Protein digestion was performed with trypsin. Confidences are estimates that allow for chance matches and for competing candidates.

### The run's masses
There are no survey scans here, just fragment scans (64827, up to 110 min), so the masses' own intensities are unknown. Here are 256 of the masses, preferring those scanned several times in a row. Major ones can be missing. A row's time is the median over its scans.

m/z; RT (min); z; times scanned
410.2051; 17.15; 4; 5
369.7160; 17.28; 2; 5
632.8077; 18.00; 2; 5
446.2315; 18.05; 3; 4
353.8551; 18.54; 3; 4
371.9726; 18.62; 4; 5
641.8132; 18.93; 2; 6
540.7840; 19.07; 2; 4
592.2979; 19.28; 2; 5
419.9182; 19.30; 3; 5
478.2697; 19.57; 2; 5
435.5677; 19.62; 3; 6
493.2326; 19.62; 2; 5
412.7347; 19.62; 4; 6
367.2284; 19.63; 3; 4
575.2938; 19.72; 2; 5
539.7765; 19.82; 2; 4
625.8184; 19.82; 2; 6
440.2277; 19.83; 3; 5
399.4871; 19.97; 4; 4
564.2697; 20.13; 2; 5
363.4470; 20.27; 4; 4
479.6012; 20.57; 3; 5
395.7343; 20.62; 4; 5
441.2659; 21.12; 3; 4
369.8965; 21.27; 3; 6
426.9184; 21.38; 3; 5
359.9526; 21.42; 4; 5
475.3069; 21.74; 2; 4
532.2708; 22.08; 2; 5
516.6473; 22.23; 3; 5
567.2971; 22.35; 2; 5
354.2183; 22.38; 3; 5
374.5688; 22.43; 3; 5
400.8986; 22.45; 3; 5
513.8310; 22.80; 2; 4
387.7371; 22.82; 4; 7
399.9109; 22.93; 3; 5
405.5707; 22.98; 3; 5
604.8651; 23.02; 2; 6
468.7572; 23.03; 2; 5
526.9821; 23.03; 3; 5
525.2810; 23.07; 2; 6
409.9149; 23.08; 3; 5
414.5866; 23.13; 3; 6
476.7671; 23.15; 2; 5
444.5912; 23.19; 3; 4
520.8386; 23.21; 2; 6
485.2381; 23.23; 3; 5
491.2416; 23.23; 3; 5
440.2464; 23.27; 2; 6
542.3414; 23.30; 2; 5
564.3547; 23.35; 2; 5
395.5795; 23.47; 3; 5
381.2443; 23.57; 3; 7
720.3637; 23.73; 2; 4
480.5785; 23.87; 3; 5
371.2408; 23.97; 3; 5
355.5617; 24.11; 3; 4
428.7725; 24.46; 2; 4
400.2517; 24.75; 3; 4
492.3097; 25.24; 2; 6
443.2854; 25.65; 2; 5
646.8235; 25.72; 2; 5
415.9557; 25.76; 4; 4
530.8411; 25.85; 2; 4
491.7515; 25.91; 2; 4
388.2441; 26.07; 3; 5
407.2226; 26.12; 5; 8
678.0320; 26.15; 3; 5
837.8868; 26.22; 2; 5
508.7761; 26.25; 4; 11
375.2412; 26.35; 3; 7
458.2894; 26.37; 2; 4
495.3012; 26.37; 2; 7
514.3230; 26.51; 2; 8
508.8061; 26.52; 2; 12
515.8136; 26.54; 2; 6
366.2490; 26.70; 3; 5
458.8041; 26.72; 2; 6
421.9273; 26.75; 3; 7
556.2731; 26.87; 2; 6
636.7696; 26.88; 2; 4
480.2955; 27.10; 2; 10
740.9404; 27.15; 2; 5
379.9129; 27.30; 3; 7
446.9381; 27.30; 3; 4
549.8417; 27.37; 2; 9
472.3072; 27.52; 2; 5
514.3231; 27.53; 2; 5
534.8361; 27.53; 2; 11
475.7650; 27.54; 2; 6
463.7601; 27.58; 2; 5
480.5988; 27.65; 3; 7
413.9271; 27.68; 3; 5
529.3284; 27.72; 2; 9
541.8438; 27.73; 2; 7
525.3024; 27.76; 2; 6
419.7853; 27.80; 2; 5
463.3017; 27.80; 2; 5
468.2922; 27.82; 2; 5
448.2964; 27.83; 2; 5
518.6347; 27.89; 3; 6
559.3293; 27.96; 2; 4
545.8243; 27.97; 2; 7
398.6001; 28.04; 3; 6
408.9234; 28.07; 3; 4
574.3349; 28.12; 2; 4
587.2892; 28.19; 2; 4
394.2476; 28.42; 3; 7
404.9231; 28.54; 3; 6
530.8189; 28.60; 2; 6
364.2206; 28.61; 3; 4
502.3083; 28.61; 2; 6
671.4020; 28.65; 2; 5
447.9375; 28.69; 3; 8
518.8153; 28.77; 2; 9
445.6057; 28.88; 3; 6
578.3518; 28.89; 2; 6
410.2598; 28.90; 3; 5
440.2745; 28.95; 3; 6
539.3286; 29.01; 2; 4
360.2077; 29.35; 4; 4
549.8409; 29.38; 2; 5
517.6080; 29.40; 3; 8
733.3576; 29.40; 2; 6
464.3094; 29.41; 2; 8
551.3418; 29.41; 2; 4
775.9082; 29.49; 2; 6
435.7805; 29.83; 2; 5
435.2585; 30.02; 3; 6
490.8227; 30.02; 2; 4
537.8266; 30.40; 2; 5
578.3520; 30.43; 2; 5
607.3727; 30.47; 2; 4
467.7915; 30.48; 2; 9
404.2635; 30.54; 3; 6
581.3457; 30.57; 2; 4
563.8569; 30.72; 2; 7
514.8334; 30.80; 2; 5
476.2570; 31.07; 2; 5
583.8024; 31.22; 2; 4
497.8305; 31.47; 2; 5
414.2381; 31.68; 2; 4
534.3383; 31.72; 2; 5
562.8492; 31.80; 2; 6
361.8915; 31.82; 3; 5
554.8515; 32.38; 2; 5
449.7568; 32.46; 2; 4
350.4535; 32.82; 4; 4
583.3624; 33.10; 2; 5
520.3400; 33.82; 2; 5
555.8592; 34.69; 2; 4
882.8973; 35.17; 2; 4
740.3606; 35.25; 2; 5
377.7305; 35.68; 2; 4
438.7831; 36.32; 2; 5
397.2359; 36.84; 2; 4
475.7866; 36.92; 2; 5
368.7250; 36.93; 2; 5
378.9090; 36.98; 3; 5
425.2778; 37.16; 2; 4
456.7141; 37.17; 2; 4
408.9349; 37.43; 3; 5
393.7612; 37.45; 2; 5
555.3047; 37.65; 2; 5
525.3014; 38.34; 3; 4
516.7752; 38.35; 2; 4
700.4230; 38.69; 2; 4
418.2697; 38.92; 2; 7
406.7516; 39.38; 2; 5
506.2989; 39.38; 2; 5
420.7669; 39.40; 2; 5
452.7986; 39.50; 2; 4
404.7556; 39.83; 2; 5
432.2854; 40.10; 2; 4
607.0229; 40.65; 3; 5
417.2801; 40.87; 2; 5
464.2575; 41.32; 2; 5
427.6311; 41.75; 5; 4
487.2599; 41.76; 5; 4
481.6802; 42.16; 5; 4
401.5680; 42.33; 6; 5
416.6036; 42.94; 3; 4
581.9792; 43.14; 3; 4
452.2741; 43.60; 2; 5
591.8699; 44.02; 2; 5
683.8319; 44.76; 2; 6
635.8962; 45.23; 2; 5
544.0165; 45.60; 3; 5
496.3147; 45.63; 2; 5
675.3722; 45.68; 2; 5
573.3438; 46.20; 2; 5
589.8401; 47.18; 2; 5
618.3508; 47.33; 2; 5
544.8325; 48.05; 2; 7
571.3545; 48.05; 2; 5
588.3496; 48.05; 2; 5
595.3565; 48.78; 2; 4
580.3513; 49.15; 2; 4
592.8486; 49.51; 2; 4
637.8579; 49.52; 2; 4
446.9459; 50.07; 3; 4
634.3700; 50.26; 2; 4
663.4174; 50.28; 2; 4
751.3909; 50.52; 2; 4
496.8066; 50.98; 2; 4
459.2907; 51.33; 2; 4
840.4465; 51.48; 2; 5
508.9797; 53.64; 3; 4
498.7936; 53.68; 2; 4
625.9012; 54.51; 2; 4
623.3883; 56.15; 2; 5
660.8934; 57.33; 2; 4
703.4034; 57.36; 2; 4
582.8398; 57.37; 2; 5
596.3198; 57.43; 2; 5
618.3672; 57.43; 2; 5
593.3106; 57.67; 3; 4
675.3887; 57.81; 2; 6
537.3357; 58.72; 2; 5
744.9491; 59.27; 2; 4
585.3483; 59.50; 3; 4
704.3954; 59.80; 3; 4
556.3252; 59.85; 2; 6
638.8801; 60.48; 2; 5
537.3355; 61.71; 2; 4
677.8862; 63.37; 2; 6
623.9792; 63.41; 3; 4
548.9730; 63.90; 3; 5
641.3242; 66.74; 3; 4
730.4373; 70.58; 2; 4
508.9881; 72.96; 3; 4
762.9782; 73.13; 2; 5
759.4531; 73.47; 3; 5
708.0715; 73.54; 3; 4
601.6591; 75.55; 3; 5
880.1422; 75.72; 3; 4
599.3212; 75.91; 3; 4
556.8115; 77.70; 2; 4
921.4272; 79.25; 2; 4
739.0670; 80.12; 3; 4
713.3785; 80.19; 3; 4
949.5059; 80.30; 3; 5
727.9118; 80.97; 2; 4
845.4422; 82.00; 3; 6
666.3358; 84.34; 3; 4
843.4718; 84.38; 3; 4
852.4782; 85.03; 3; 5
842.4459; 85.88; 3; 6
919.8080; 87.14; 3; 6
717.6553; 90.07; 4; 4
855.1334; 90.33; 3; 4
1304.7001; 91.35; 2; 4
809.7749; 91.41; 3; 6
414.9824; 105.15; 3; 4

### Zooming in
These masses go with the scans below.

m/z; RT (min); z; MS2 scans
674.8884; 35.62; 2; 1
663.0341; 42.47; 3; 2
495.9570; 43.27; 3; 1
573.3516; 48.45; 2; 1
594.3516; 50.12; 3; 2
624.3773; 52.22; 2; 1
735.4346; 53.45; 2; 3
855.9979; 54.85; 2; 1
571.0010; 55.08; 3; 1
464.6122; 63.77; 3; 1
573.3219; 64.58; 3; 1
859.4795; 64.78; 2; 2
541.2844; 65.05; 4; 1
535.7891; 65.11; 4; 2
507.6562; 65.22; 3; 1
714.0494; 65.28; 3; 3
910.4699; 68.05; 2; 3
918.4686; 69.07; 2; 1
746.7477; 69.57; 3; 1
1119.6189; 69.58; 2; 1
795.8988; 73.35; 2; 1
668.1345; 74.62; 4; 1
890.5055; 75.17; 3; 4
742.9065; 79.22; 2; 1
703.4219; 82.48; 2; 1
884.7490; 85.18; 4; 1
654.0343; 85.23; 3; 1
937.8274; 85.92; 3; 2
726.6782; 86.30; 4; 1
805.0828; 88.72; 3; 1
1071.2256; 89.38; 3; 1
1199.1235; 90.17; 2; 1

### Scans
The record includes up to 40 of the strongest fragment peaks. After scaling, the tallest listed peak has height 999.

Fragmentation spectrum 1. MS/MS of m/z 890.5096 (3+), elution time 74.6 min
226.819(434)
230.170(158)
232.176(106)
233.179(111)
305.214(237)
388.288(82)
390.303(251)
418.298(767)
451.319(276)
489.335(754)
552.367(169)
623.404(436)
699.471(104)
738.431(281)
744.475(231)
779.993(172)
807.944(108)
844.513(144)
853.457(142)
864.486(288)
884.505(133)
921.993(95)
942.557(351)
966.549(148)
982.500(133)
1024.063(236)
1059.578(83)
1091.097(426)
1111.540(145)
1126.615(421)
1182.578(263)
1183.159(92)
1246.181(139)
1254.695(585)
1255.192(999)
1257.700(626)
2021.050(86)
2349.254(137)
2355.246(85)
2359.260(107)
Leading candidate: [+304.2071]-IAPLQDLK[+304.2071]AEEDDATK[+304.2071]
Estimated confidence: 0.99
Annotation: 451.319 is y1, 552.367 is y2, 623.404 is y3, 738.431 is y4, 853.457 is y5, 982.500 is y6, 1111.540 is y7, 1182.578 is y8, 807.944 is y9++, 864.486 is y10++, 921.993 is y11++, 1091.097 is y14++, 1126.615 is y15++, 418.298 is b1, 489.335 is b2, 699.471 is b4, 942.557 is b6, 744.475 is b8++, 779.993 is b9++, 844.513 is b10++, 966.549 is b12++, 1024.063 is b13++, 1059.578 is b14++, 390.303 is a1, 884.505 is precursor-H2O+++, 305.214 is cleaved tag

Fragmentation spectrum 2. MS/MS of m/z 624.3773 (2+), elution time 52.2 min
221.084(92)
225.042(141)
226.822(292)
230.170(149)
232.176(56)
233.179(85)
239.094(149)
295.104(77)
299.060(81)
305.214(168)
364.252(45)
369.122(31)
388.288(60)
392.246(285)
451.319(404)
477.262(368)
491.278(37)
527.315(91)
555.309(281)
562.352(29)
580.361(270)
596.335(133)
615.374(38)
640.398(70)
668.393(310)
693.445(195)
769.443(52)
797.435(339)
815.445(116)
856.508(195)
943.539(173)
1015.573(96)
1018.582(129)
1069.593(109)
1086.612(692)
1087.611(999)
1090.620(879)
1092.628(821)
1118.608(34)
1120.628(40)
Leading candidate: [+42.0106]-SLQIALEK[+304.2071]
Estimated confidence: 0.80
Annotation: 451.319 is y1, 580.361 is y2, 693.445 is y3, 555.309 is b5, 668.393 is b6, 797.435 is b7, 562.352 is y2-H2O, 527.315 is a5, 640.398 is a6, 769.443 is a7, 615.374 is precursor-H2O++, 305.214 is cleaved tag

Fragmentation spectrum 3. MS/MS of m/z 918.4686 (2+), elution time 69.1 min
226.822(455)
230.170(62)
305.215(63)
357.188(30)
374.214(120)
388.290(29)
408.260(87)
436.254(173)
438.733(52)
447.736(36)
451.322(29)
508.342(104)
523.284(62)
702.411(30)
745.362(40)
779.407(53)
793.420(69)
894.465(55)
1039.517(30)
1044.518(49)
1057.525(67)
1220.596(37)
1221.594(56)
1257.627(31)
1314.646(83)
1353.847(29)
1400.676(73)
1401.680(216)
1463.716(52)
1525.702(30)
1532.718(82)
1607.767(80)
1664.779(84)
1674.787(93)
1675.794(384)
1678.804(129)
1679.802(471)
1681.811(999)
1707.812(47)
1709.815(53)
Leading candidate: [+304.2071]-MSGGGVTYYLEQAR
Estimated confidence: 0.99
Annotation: 374.214 is y3, 779.407 is y6, 1400.676 is y13, 436.254 is b1, 523.284 is b2, 793.420 is b6, 894.465 is b7, 1057.525 is b8, 1220.596 is b9, 357.188 is y3-NH3, 1039.517 is b8-H2O, 408.260 is a1, 305.215 is cleaved tag

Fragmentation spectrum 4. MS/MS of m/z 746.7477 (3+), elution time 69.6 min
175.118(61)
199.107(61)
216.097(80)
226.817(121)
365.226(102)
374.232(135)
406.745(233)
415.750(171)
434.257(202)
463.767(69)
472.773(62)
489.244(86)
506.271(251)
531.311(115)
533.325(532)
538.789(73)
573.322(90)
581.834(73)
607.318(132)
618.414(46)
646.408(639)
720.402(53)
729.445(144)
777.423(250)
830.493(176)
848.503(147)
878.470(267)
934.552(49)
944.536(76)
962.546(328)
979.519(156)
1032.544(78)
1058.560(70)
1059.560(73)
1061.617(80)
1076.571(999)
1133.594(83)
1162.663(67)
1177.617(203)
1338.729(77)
Leading candidate: [+304.2071]-EVLTTNVTPTTGLTPYAR
Estimated confidence: 0.99
Annotation: 175.118 is y1, 506.271 is y4, 607.318 is y5, 720.402 is y6, 777.423 is y7, 878.470 is y8, 979.519 is y9, 1076.571 is y10, 538.789 is y10++, 1177.617 is y11, 434.257 is b1, 533.325 is b2, 646.408 is b3, 848.503 is b5, 962.546 is b6, 1061.617 is b7, 1162.663 is b8, 489.244 is y4-NH3, 1058.560 is y10-H2O, 729.445 is b4-H2O, 830.493 is b5-H2O, 944.536 is b6-H2O, 618.414 is a3, 934.552 is a6, 199.107 is TP internal, 216.097 is TN internal, 1059.560 is y10-H2O iso1

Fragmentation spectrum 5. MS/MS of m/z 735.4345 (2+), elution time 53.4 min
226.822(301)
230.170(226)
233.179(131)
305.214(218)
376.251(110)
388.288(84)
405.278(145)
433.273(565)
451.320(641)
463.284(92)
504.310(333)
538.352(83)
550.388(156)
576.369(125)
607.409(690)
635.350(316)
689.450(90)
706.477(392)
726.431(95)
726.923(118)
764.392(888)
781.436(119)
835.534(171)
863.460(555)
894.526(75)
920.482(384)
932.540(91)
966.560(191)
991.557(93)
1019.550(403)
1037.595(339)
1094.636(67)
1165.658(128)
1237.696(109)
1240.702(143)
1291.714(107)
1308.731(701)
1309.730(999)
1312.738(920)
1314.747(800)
Leading candidate: [+304.2071]-QAMEVGVK[+304.2071]
Estimated confidence: 0.99
Annotation: 451.320 is y1, 550.388 is y2, 607.409 is y3, 706.477 is y4, 966.560 is y6, 1037.595 is y7, 433.273 is b1, 504.310 is b2, 635.350 is b3, 764.392 is b4, 863.460 is b5, 920.482 is b6, 1019.550 is b7, 689.450 is y4-NH3, 405.278 is a1, 991.557 is a7, 726.431 is precursor-H2O++, 726.923 is precursor-NH3++, 305.214 is cleaved tag

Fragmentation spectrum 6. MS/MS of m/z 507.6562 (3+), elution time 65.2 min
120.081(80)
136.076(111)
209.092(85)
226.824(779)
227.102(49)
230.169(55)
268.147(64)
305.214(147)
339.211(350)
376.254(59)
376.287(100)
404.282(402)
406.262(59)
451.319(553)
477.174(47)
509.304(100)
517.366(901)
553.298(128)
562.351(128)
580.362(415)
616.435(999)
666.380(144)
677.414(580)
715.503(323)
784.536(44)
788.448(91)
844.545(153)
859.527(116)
Leading candidate: [+304.2071]-VIVVEPEK[+304.2071]
Estimated confidence: 0.99
Annotation: 451.319 is y1, 580.362 is y2, 677.414 is y3, 339.211 is y3++, 404.282 is b1, 517.366 is b2, 616.435 is b3, 715.503 is b4, 844.545 is b5, 562.351 is y2-H2O, 788.448 is y4-H2O, 376.287 is a1, 209.092 is EP-H2O internal, 227.102 is EP internal, 305.214 is cleaved tag

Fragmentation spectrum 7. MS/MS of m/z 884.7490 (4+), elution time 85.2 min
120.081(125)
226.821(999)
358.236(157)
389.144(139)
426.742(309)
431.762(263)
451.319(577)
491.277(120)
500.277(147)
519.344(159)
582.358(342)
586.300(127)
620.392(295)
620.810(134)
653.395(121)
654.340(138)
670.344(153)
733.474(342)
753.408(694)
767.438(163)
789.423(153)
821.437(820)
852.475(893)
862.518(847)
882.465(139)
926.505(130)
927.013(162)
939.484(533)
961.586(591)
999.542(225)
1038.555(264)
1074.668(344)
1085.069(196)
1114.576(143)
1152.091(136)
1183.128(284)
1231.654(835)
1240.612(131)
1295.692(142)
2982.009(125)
Leading candidate: [+304.2071]-TITLEVLPPVSTEGYTIEDRPVLQEK[+304.2071]
Estimated confidence: 0.90
Annotation: 451.319 is y1, 926.505 is y13++, 1085.069 is y16++, 1183.128 is y18++, 1231.654 is y19++, 821.437 is y19+++, 519.344 is b2, 620.392 is b3, 733.474 is b4, 862.518 is b5, 961.586 is b6, 1074.668 is b7, 927.013 is y13++ iso1

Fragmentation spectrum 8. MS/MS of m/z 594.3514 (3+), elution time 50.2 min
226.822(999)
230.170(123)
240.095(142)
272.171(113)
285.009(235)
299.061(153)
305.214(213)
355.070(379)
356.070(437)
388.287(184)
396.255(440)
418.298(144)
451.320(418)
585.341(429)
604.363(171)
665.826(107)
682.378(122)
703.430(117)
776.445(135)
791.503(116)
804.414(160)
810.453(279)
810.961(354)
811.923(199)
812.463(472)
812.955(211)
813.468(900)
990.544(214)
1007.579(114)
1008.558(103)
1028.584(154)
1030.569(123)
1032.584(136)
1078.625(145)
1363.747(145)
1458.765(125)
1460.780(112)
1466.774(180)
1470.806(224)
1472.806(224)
Leading candidate: [+304.2071]-LGEVATDSK[+304.2071]PR
Estimated confidence: 0.99
Annotation: 272.171 is y2, 791.503 is y4, 396.255 is y4++, 1007.579 is y6, 1078.625 is y7, 1363.747 is y10, 682.378 is y10++, 418.298 is b1, 604.363 is b3, 703.430 is b4, 990.544 is b7, 305.214 is cleaved tag

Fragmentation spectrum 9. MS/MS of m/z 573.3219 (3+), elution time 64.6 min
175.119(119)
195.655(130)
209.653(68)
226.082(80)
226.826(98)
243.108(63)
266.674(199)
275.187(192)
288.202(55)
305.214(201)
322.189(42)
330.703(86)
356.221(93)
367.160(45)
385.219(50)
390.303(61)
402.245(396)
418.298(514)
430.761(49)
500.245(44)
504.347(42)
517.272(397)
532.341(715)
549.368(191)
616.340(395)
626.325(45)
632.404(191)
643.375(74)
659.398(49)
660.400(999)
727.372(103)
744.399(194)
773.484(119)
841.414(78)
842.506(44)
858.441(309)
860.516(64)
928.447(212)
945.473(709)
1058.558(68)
Leading candidate: [+304.2071]-LNQLSNQVDNLR
Estimated confidence: 0.99
Annotation: 175.119 is y1, 288.202 is y2, 402.245 is y3, 517.272 is y4, 616.340 is y5, 744.399 is y6, 858.441 is y7, 945.473 is y8, 1058.558 is y9, 418.298 is b1, 532.341 is b2, 660.400 is b3, 773.484 is b4, 860.516 is b5, 385.219 is y3-NH3, 500.245 is y4-NH3, 727.372 is y6-NH3, 841.414 is y7-NH3, 928.447 is y8-NH3, 643.375 is b3-NH3, 842.506 is b5-H2O, 390.303 is a1, 504.347 is a2, 632.404 is a3, 243.108 is NQ internal, 305.214 is cleaved tag

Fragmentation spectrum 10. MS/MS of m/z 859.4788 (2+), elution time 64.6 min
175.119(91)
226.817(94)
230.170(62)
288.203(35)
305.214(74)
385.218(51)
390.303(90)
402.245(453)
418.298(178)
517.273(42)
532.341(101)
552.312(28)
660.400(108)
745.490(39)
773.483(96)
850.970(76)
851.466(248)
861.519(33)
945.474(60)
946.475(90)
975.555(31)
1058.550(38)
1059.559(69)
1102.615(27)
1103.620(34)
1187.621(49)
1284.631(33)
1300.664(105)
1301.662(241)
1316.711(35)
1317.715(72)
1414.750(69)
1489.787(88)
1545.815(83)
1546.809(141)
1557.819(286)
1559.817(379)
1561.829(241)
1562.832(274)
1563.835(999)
The same neutral mass as scan 9, at another charge and at about the same time. Shared peaks include scan 9's b3, b4, y1, y2, y3, y4, y8 and y9.
Leading candidate: [+304.2071]-LNQLSNQVDNLR
Estimated confidence: 0.99
Annotation: 175.119 is y1, 288.203 is y2, 402.245 is y3, 517.273 is y4, 945.474 is y8, 1058.550 is y9, 1300.664 is y11, 418.298 is b1, 532.341 is b2, 660.400 is b3, 773.483 is b4, 1102.615 is b7, 1316.711 is b9, 385.218 is y3-NH3, 390.303 is a1, 745.490 is a4, 850.970 is precursor-NH3++, 305.214 is cleaved tag, 1103.620 is b7 iso1

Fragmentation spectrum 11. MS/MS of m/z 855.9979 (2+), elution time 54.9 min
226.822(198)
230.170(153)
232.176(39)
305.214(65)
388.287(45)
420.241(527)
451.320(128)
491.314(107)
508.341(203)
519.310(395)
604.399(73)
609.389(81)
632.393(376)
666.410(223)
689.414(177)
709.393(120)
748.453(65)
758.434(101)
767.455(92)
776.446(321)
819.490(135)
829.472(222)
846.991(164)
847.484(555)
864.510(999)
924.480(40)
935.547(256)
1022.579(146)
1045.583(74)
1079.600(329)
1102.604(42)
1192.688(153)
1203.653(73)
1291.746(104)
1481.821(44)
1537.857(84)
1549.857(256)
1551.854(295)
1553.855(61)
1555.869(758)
Leading candidate: [+304.2071]-DVLGSAPTGTGK[+304.2071]
Estimated confidence: 0.99
Annotation: 451.320 is y1, 508.341 is y2, 609.389 is y3, 666.410 is y4, 767.455 is y5, 864.510 is y6, 935.547 is y7, 1022.579 is y8, 1079.600 is y9, 1192.688 is y10, 1291.746 is y11, 420.241 is b1, 519.310 is b2, 632.393 is b3, 689.414 is b4, 776.446 is b5, 847.484 is b6, 1045.583 is b8, 1102.604 is b9, 1203.653 is b10, 758.434 is b5-H2O, 829.472 is b6-H2O, 491.314 is a2, 604.399 is a3, 748.453 is a5, 819.490 is a6, 846.991 is precursor-H2O++, 305.214 is cleaved tag

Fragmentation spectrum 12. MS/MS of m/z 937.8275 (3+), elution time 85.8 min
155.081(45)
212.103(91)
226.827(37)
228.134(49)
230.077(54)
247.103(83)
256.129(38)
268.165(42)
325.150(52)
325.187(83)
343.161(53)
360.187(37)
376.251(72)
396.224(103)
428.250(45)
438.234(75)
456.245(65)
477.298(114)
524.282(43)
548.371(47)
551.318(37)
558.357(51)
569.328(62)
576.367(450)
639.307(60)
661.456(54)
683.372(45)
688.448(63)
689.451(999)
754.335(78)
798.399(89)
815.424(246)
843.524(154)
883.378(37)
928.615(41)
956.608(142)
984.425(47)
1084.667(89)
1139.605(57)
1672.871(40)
Leading candidate: [+304.2071]-ATVLPGLQQDDETPNLPGTSLLNN
Estimated confidence: 0.90
Annotation: 247.103 is y2, 360.187 is y3, 815.424 is y8, 1139.605 is y11, 376.251 is b1, 477.298 is b2, 576.367 is b3, 689.451 is b4, 843.524 is b6, 956.608 is b7, 1084.667 is b8, 1672.871 is b13, 230.077 is y2-NH3, 343.161 is y3-NH3, 456.245 is y4-NH3, 798.399 is y8-NH3, 558.357 is b3-H2O, 548.371 is a3, 661.456 is a4, 928.615 is a7, 155.081 is PG internal, 212.103 is PN internal, 228.134 is NL internal, 256.129 is PGT internal, 268.165 is LPG internal, 325.187 is PNL internal, 396.224 is PGLQ internal, 428.250 is SLLN internal, 524.282 is PGLQQ internal, 569.328 is PGTSLL internal, 639.307 is PGLQQD internal

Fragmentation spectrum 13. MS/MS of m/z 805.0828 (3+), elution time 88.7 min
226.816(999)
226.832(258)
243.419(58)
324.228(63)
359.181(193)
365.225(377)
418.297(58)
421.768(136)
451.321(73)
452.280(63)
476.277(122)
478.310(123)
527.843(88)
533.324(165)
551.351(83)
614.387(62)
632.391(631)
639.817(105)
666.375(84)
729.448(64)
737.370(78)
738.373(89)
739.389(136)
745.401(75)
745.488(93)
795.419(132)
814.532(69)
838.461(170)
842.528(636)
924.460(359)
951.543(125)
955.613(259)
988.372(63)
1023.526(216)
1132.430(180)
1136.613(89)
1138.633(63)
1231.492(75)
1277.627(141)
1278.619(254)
Leading candidate: [+304.2071]-FVDEEVLPGTGLDAAAFW[+15.9949]R
Estimated confidence: 0.35
Annotation: 737.370 is y6, 1277.627 is y12, 745.401 is y14++, 452.280 is b1, 551.351 is b2, 666.375 is b3, 795.419 is b4, 924.460 is b5, 1023.526 is b6, 1136.613 is b7, 359.181 is y2-H2O

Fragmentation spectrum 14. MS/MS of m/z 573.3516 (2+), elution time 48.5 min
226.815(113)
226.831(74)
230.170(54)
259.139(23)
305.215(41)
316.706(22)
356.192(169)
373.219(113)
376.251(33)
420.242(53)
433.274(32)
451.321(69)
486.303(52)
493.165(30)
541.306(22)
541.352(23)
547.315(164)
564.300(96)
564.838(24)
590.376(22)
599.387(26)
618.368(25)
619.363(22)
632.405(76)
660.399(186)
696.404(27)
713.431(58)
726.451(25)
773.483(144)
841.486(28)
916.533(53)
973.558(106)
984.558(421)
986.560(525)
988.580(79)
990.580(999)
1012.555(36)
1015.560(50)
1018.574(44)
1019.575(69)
Leading candidate: [+304.2071]-QNILPTR
Estimated confidence: 0.98
Annotation: 373.219 is y3, 486.303 is y4, 599.387 is y5, 713.431 is y6, 433.274 is b1, 547.315 is b2, 660.399 is b3, 773.483 is b4, 259.139 is y2-NH3, 356.192 is y3-NH3, 696.404 is y6-NH3, 632.405 is a3, 564.838 is precursor-NH3++, 305.215 is cleaved tag

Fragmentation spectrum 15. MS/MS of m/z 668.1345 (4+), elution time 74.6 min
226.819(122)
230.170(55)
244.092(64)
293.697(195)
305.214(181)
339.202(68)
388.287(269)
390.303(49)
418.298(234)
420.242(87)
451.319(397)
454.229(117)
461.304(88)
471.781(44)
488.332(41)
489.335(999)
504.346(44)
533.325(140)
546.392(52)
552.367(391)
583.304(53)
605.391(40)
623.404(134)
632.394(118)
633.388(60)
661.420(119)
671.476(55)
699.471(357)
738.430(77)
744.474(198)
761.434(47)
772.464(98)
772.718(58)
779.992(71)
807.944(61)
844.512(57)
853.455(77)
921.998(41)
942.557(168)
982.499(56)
The same neutral mass as scan 1, in a different charge state and at about the same time. The peaks in common include that scan's y1, y2, y3, y4, y5, y6, y9++ and y11++.
Leading candidate: [+304.2071]-IAPLQDLK[+304.2071]AEEDDATK[+304.2071]
Estimated confidence: 0.99
Annotation: 451.319 is y1, 552.367 is y2, 623.404 is y3, 738.430 is y4, 853.455 is y5, 982.499 is y6, 807.944 is y9++, 921.998 is y11++, 418.298 is b1, 489.335 is b2, 699.471 is b4, 942.557 is b6, 744.474 is b8++, 779.992 is b9++, 844.512 is b10++, 605.391 is y3-H2O, 390.303 is a1, 671.476 is a4, 244.092 is QD internal, 339.202 is PLQ internal, 454.229 is PLQD internal, 504.346 is K[+304.2071]A internal, 546.392 is LK[+304.2071] internal, 633.388 is K[+304.2071]AE internal, 661.420 is DLK[+304.2071] internal, 305.214 is cleaved tag

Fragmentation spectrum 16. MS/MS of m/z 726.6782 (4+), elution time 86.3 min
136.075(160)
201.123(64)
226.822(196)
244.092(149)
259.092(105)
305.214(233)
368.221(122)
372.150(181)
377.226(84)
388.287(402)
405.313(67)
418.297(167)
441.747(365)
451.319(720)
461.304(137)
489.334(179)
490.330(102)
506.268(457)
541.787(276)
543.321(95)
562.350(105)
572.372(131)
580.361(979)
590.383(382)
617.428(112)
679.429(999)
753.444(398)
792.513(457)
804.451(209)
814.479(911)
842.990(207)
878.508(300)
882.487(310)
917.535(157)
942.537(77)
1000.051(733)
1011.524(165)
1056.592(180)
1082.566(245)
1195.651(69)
Leading candidate: [+304.2071]-IATYEEALK[+304.2071]GAQDIIVEK[+304.2071]
Estimated confidence: 0.99
Annotation: 451.319 is y1, 580.361 is y2, 679.429 is y3, 792.513 is y4, 418.297 is b1, 489.334 is b2, 590.383 is b3, 753.444 is b4, 882.487 is b5, 1011.524 is b6, 1082.566 is b7, 1195.651 is b8, 814.479 is b9++, 842.990 is b10++, 878.508 is b11++, 942.537 is b12++, 1000.051 is b13++, 1056.592 is b14++, 562.350 is y2-H2O, 572.372 is b3-H2O, 244.092 is QD internal, 259.092 is EE internal, 372.150 is GAQD internal, 490.330 is K[+304.2071]G internal, 617.428 is ALK[+304.2071] internal, 136.075 is imm Y, 305.214 is cleaved tag

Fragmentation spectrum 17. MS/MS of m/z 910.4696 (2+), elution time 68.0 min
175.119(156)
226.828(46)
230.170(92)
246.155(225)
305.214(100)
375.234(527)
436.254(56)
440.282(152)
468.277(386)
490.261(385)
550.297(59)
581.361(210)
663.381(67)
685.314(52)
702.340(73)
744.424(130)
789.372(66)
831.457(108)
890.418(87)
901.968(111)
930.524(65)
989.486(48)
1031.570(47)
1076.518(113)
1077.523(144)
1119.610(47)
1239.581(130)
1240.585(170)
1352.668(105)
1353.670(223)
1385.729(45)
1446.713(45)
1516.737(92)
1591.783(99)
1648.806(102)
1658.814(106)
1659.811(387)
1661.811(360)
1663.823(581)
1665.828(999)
Leading candidate: [+304.2071]-YLYSVTSPDDSLR
Estimated confidence: 0.99
Annotation: 175.119 is y1, 375.234 is y3, 490.261 is y4, 702.340 is y6, 789.372 is y7, 890.418 is y8, 989.486 is y9, 1076.518 is y10, 1239.581 is y11, 1352.668 is y12, 468.277 is b1, 581.361 is b2, 744.424 is b3, 831.457 is b4, 930.524 is b5, 1031.570 is b6, 685.314 is y6-NH3, 440.282 is a1, 305.214 is cleaved tag, 1077.523 is y10 iso1, 1240.585 is y11 iso1

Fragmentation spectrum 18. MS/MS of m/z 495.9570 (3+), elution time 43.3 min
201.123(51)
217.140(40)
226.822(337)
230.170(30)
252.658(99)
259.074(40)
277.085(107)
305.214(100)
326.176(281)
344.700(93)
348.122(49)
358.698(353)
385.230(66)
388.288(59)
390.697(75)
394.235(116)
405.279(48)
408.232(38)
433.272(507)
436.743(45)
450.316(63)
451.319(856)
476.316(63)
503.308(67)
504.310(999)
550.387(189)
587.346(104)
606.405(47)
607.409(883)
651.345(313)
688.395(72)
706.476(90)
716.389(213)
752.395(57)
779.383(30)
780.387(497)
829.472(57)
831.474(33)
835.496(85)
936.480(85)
Compared with scan 5, the neutral mass is about 15.99 Da heavier. Shared peaks include that scan's b1, b2, y1, y2, y3 and y4. Moved by the same mass: that scan's b3 to 651.345, b4 to 780.387, b6 to 936.480.
Leading candidate: [+304.2071]-QAM[+15.9949]EVGVK[+304.2071]
Estimated confidence: 0.99
Annotation: 451.319 is y1, 550.387 is y2, 607.409 is y3, 706.476 is y4, 433.272 is b1, 504.310 is b2, 651.345 is b3, 780.387 is b4, 936.480 is b6, 587.346 is b3-CH4SO, 716.389 is b4-CH4SO, 405.279 is a1, 476.316 is a2, 752.395 is a4, 259.074 is M[+15.9949]E-H2O internal, 277.085 is M[+15.9949]E internal, 348.122 is AM[+15.9949]E internal, 305.214 is cleaved tag

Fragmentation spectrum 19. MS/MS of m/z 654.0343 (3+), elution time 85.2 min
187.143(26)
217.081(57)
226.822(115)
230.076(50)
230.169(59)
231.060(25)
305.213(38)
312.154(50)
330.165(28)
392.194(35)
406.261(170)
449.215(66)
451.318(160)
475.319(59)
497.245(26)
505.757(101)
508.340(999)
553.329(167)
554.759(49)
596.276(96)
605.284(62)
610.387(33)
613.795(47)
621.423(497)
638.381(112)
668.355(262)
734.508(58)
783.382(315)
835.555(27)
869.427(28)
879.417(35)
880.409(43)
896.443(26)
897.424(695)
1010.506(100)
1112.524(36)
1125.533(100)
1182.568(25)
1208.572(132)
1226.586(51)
Leading candidate: [+304.2071]-TFDDNLDTLLGK[+304.2071]
Estimated confidence: 0.99
Annotation: 451.318 is y1, 508.340 is y2, 621.423 is y3, 734.508 is y4, 835.555 is y5, 406.261 is b1, 553.329 is b2, 668.355 is b3, 783.382 is b4, 897.424 is b5, 1010.506 is b6, 1125.533 is b7, 1226.586 is b8, 879.417 is b5-H2O, 1208.572 is b8-H2O, 869.427 is a5, 217.081 is DT internal, 230.076 is DN internal, 231.060 is DD internal, 312.154 is LDT-H2O internal, 330.165 is LDT internal, 305.213 is cleaved tag

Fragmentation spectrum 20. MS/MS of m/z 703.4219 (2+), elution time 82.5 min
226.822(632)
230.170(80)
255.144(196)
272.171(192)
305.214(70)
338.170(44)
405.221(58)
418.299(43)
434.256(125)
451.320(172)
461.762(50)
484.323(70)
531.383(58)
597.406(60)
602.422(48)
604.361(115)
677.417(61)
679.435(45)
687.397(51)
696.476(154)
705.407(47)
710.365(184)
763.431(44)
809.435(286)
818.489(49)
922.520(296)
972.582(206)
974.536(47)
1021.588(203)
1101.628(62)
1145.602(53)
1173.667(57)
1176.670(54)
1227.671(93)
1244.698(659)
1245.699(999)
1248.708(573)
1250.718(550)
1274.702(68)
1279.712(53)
Leading candidate: [+304.2071]-EFEVLVIPR
Estimated confidence: 0.99
Annotation: 272.171 is y2, 484.323 is y4, 597.406 is y5, 696.476 is y6, 972.582 is y8, 434.256 is b1, 710.365 is b3, 809.435 is b4, 922.520 is b5, 1021.588 is b6, 255.144 is y2-NH3, 305.214 is cleaved tag

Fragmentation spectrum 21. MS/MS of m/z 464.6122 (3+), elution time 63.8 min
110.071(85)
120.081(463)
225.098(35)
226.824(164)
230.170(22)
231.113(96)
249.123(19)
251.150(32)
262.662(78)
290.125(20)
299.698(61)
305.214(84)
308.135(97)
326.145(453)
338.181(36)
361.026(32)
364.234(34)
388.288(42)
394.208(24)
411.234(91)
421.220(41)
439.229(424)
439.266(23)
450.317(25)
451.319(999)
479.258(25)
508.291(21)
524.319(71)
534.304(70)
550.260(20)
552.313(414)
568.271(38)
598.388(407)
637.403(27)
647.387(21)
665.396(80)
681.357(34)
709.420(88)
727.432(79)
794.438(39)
Leading candidate: TSHILIEFK[+304.2071]
Estimated confidence: 0.99
Annotation: 451.319 is y1, 598.388 is y2, 299.698 is y2++, 727.432 is y3, 326.145 is b3, 439.229 is b4, 552.313 is b5, 665.396 is b6, 794.438 is b7, 709.420 is y3-H2O, 308.135 is b3-H2O, 421.220 is b4-H2O, 534.304 is b5-H2O, 647.387 is b6-H2O, 411.234 is a4, 524.319 is a5, 637.403 is a6, 225.098 is SH internal, 251.150 is HI internal, 338.181 is SHI internal, 364.234 is HIL internal, 110.071 is imm H, 120.081 is imm F, 305.214 is cleaved tag

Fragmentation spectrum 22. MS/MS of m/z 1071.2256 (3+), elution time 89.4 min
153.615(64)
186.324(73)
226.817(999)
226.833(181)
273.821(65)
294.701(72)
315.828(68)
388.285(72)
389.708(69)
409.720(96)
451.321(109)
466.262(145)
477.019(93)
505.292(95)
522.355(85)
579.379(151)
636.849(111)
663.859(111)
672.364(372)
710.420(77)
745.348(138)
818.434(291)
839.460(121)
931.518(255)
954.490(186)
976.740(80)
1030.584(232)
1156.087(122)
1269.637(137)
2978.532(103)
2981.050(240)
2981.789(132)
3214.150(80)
Leading candidate: [+304.2071]-AEGQQLVNQAMGGILQDSIN[+0.9840]EMGAK[+304.2071]
Estimated confidence: 0.90
Annotation: 451.321 is y1, 522.355 is y2, 579.379 is y3, 710.420 is y4, 839.460 is y5, 954.490 is y6, 1269.637 is y9, 505.292 is b2, 818.434 is b5, 931.518 is b6, 1030.584 is b7, 672.364 is b4-H2O

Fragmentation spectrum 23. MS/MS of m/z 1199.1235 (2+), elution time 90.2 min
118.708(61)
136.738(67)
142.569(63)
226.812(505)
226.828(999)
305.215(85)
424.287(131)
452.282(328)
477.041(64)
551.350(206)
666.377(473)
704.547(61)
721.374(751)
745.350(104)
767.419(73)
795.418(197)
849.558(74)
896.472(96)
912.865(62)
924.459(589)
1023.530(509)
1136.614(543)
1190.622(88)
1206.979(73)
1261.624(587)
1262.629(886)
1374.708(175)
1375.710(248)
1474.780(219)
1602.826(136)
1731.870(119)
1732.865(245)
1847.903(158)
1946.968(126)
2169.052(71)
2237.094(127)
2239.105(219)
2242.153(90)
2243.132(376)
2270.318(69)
Leading candidate: [+304.2071]-FVDEEVLPGTGLDAAAFWR
Estimated confidence: 0.90
Annotation: 721.374 is y6, 1261.624 is y12, 1374.708 is y13, 1602.826 is y15, 1731.870 is y16, 452.282 is b1, 551.350 is b2, 666.377 is b3, 795.418 is b4, 924.459 is b5, 1023.530 is b6, 1136.614 is b7, 424.287 is a1, 767.419 is a4, 896.472 is a5, 305.215 is cleaved tag, 1262.629 is y12 iso1, 1375.710 is y13 iso1, 1732.865 is y16 iso1

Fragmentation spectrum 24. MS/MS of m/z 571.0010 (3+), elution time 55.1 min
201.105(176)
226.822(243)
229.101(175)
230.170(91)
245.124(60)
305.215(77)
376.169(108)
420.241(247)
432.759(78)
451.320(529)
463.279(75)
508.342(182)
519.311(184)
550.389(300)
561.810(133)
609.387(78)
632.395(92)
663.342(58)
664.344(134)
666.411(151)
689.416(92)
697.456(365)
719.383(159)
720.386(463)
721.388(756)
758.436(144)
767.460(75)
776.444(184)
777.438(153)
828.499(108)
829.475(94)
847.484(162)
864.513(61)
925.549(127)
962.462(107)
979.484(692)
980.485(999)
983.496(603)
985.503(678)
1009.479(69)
The same neutral mass as scan 11, at another charge and at about the same time. Recurring here: that scan's b5, b6, y1, y2, y3, y4, y5 and y6.
Leading candidate: [+304.2071]-DVLGSAPTGTGK[+304.2071]
Estimated confidence: 0.99
Annotation: 451.320 is y1, 508.342 is y2, 609.387 is y3, 666.411 is y4, 767.460 is y5, 864.513 is y6, 432.759 is y6++, 420.241 is b1, 519.311 is b2, 632.395 is b3, 689.416 is b4, 776.444 is b5, 847.484 is b6, 758.436 is b5-H2O, 829.475 is b6-H2O, 305.215 is cleaved tag

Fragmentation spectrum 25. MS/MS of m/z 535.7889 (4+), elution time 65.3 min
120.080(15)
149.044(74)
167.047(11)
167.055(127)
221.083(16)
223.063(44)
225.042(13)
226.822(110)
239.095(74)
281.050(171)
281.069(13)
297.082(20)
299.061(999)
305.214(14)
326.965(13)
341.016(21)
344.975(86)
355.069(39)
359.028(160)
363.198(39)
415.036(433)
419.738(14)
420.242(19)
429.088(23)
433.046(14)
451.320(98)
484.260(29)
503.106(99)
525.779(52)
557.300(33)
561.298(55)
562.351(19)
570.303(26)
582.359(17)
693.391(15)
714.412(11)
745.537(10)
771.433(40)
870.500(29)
Leading candidate: [+304.2071]-DHPAIETAFANSMK[+304.2071]
Estimated confidence: 0.90
Annotation: 451.320 is y1, 582.359 is y2, 420.242 is b1, 557.300 is b2, 363.198 is b4++, 419.738 is b5++, 484.260 is b6++, 570.303 is b8++, 525.779 is b7-H2O++, 561.298 is b8-H2O++, 120.080 is imm F, 305.214 is cleaved tag

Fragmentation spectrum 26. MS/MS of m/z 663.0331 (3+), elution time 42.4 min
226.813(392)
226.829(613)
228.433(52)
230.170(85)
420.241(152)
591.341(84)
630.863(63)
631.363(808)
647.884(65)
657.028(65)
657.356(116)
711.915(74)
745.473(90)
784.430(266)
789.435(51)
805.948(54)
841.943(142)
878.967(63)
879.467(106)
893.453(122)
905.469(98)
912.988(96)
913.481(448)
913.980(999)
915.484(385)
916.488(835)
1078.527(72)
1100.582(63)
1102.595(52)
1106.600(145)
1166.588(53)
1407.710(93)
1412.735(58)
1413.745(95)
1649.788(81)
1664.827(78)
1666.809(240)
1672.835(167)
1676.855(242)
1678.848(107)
Leading candidate: [+304.2071]-DGK[+304.2071]GQSLQSTMAR
Estimated confidence: 0.90
Annotation: 893.453 is y8, 1078.527 is y10, 784.430 is y12++, 420.241 is b1, 591.341 is b6++, 647.884 is b7++, 711.915 is b8++, 805.948 is b10++, 657.028 is precursor-H2O+++, 657.356 is precursor-NH3+++

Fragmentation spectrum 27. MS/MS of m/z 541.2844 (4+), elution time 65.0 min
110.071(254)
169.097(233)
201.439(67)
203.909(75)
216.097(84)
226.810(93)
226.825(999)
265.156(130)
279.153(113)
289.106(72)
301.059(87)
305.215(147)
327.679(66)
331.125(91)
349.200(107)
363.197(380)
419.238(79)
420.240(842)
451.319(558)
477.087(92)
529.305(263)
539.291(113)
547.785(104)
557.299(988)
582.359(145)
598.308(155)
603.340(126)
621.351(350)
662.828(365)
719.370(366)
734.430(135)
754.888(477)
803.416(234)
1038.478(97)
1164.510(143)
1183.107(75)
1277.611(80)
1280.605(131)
Leading candidate: no confident match

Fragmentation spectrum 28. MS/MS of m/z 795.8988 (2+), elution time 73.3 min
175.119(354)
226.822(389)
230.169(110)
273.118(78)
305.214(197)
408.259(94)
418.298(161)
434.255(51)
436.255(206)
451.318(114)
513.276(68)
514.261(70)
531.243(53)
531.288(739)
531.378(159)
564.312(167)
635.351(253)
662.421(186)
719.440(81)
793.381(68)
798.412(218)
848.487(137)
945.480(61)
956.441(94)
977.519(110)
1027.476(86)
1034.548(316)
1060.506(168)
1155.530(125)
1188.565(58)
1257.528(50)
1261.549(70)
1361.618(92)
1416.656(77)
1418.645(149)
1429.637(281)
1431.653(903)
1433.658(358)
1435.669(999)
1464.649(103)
Leading candidate: [+304.2071]-MQAYFDQLDR
Estimated confidence: 0.99
Annotation: 175.119 is y1, 531.288 is y4, 793.381 is y6, 956.441 is y7, 1027.476 is y8, 1155.530 is y9, 436.255 is b1, 564.312 is b2, 635.351 is b3, 798.412 is b4, 945.480 is b5, 1060.506 is b6, 1188.565 is b7, 273.118 is y2-NH3, 513.276 is y4-H2O, 514.261 is y4-NH3, 408.259 is a1, 305.214 is cleaved tag

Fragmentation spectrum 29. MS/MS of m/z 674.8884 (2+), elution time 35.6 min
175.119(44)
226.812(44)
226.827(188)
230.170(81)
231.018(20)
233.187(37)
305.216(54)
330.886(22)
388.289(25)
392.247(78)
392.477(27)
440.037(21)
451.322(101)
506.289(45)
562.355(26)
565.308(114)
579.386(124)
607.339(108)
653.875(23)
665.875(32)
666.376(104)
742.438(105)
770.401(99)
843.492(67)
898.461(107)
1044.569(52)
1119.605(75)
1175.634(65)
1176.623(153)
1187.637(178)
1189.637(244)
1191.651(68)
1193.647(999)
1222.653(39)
Leading candidate: [+304.2071]-SNYTAGK[+304.2071]
Estimated confidence: 0.75
Alternatives: [+304.2071]-SNTYAGK[+304.2071] - 0.10
The peaks leave doubt about the order of one residue pair.
Annotation, taking the likeliest candidate: 451.322 is y1, 579.386 is y3, 843.492 is y5, 392.247 is b1, 506.289 is b2, 770.401 is b4, 898.461 is b6, 562.355 is y3-NH3, 666.376 is precursor-NH3++, 305.216 is cleaved tag

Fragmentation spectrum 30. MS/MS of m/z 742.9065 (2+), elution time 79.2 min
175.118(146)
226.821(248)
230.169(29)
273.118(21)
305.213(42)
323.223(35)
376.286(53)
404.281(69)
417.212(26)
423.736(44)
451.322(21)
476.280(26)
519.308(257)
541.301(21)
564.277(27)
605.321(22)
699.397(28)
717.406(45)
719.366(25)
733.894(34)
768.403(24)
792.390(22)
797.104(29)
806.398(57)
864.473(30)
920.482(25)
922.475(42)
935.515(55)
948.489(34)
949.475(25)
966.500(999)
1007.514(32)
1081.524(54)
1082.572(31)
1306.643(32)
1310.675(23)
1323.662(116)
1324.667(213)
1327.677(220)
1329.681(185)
Leading candidate: [+304.2071]-VDPTFAFIDR
Estimated confidence: 0.99
Annotation: 175.118 is y1, 768.403 is y6, 966.500 is y8, 1081.524 is y9, 404.281 is b1, 519.308 is b2, 717.406 is b4, 864.473 is b5, 935.515 is b6, 1082.572 is b7, 273.118 is y2-NH3, 948.489 is y8-H2O, 949.475 is y8-NH3, 699.397 is b4-H2O, 376.286 is a1, 733.894 is precursor-H2O++, 417.212 is PTFA internal, 564.277 is PTFAF internal, 305.213 is cleaved tag

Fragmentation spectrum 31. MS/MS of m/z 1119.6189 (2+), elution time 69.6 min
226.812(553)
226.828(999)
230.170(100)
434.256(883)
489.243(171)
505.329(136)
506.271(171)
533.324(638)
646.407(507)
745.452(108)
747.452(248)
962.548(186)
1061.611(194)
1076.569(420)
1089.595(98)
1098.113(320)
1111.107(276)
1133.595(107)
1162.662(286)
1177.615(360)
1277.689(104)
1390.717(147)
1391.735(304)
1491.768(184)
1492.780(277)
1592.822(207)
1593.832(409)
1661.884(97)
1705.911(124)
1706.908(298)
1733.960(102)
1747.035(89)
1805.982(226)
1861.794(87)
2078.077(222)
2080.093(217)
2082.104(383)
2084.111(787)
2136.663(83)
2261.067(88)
The same neutral mass as scan 4, in a different charge state and at about the same time. Recurring here: scan 4's b2, b3, b6, b7, b8, y4, y10 and y11.
Leading candidate: [+304.2071]-EVLTTNVTPTTGLTPYAR
Estimated confidence: 0.99
Annotation: 506.271 is y4, 1076.569 is y10, 1177.615 is y11, 1390.717 is y13, 1491.768 is y14, 1592.822 is y15, 1705.911 is y16, 434.256 is b1, 533.324 is b2, 646.407 is b3, 747.452 is b4, 962.548 is b6, 1061.611 is b7, 1162.662 is b8, 489.243 is y4-NH3, 505.329 is a2, 1111.107 is precursor-NH3++, 1492.780 is y14 iso1

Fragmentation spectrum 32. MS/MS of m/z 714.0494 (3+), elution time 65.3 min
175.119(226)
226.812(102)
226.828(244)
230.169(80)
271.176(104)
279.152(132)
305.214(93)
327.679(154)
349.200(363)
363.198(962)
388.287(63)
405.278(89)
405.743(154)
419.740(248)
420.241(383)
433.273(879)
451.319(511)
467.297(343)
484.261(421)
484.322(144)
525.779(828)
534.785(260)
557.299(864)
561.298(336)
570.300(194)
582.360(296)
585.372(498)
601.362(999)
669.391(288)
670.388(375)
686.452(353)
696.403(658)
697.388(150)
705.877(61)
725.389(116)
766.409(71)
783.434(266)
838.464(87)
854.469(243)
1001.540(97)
Same neutral mass as scan 25, in a different charge state and at about the same time. Recurring here: scan 25's b1, b2, b4++, b5++, b6++, b8++, y1 and y2.
Leading candidate: [+304.2071]-DHPAIETAFANSMK[+304.2071]
Estimated confidence: 0.99
Annotation: 451.319 is y1, 582.360 is y2, 669.391 is y3, 783.434 is y4, 854.469 is y5, 1001.540 is y6, 420.241 is b1, 557.299 is b2, 279.152 is b2++, 327.679 is b3++, 725.389 is b4, 363.198 is b4++, 838.464 is b5, 419.740 is b5++, 484.261 is b6++, 534.785 is b7++, 570.300 is b8++, 766.409 is y4-NH3, 525.779 is b7-H2O++, 561.298 is b8-H2O++, 305.214 is cleaved tag

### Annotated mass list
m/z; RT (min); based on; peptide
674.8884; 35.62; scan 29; [+304.2071]-SNYTAGK[+304.2071] (uncertain)
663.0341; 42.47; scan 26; [+304.2071]-DGK[+304.2071]GQSLQSTMAR
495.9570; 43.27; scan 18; [+304.2071]-QAM[+15.9949]EVGVK[+304.2071]
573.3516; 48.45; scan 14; [+304.2071]-QNILPTR
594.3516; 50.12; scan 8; [+304.2071]-LGEVATDSK[+304.2071]PR
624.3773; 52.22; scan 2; [+42.0106]-SLQIALEK[+304.2071] (uncertain)
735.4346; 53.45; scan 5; [+304.2071]-QAMEVGVK[+304.2071]
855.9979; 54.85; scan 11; [+304.2071]-DVLGSAPTGTGK[+304.2071]
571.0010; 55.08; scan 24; [+304.2071]-DVLGSAPTGTGK[+304.2071]
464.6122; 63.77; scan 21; TSHILIEFK[+304.2071]
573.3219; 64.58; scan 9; [+304.2071]-LNQLSNQVDNLR
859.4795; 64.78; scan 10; [+304.2071]-LNQLSNQVDNLR
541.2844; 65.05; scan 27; unlabelled
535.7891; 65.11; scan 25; [+304.2071]-DHPAIETAFANSMK[+304.2071]
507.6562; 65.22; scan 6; [+304.2071]-VIVVEPEK[+304.2071]
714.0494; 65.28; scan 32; [+304.2071]-DHPAIETAFANSMK[+304.2071]
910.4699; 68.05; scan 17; [+304.2071]-YLYSVTSPDDSLR
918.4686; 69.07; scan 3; [+304.2071]-MSGGGVTYYLEQAR
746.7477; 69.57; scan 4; [+304.2071]-EVLTTNVTPTTGLTPYAR
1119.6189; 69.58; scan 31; [+304.2071]-EVLTTNVTPTTGLTPYAR
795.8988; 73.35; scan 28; [+304.2071]-MQAYFDQLDR
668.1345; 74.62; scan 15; [+304.2071]-IAPLQDLK[+304.2071]AEEDDATK[+304.2071]
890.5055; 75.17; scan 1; [+304.2071]-IAPLQDLK[+304.2071]AEEDDATK[+304.2071]
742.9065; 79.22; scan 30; [+304.2071]-VDPTFAFIDR
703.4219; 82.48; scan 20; [+304.2071]-EFEVLVIPR
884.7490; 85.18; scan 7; [+304.2071]-TITLEVLPPVSTEGYTIEDRPVLQEK[+304.2071]
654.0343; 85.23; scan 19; [+304.2071]-TFDDNLDTLLGK[+304.2071]
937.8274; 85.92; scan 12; [+304.2071]-ATVLPGLQQDDETPNLPGTSLLNN
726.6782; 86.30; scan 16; [+304.2071]-IATYEEALK[+304.2071]GAQDIIVEK[+304.2071]
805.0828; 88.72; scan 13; [+304.2071]-FVDEEVLPGTGLDAAAFW[+15.9949]R (only a guess)
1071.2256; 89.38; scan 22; [+304.2071]-AEGQQLVNQAMGGILQDSIN[+0.9840]EMGAK[+304.2071]
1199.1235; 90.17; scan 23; [+304.2071]-FVDEEVLPGTGLDAAAFWR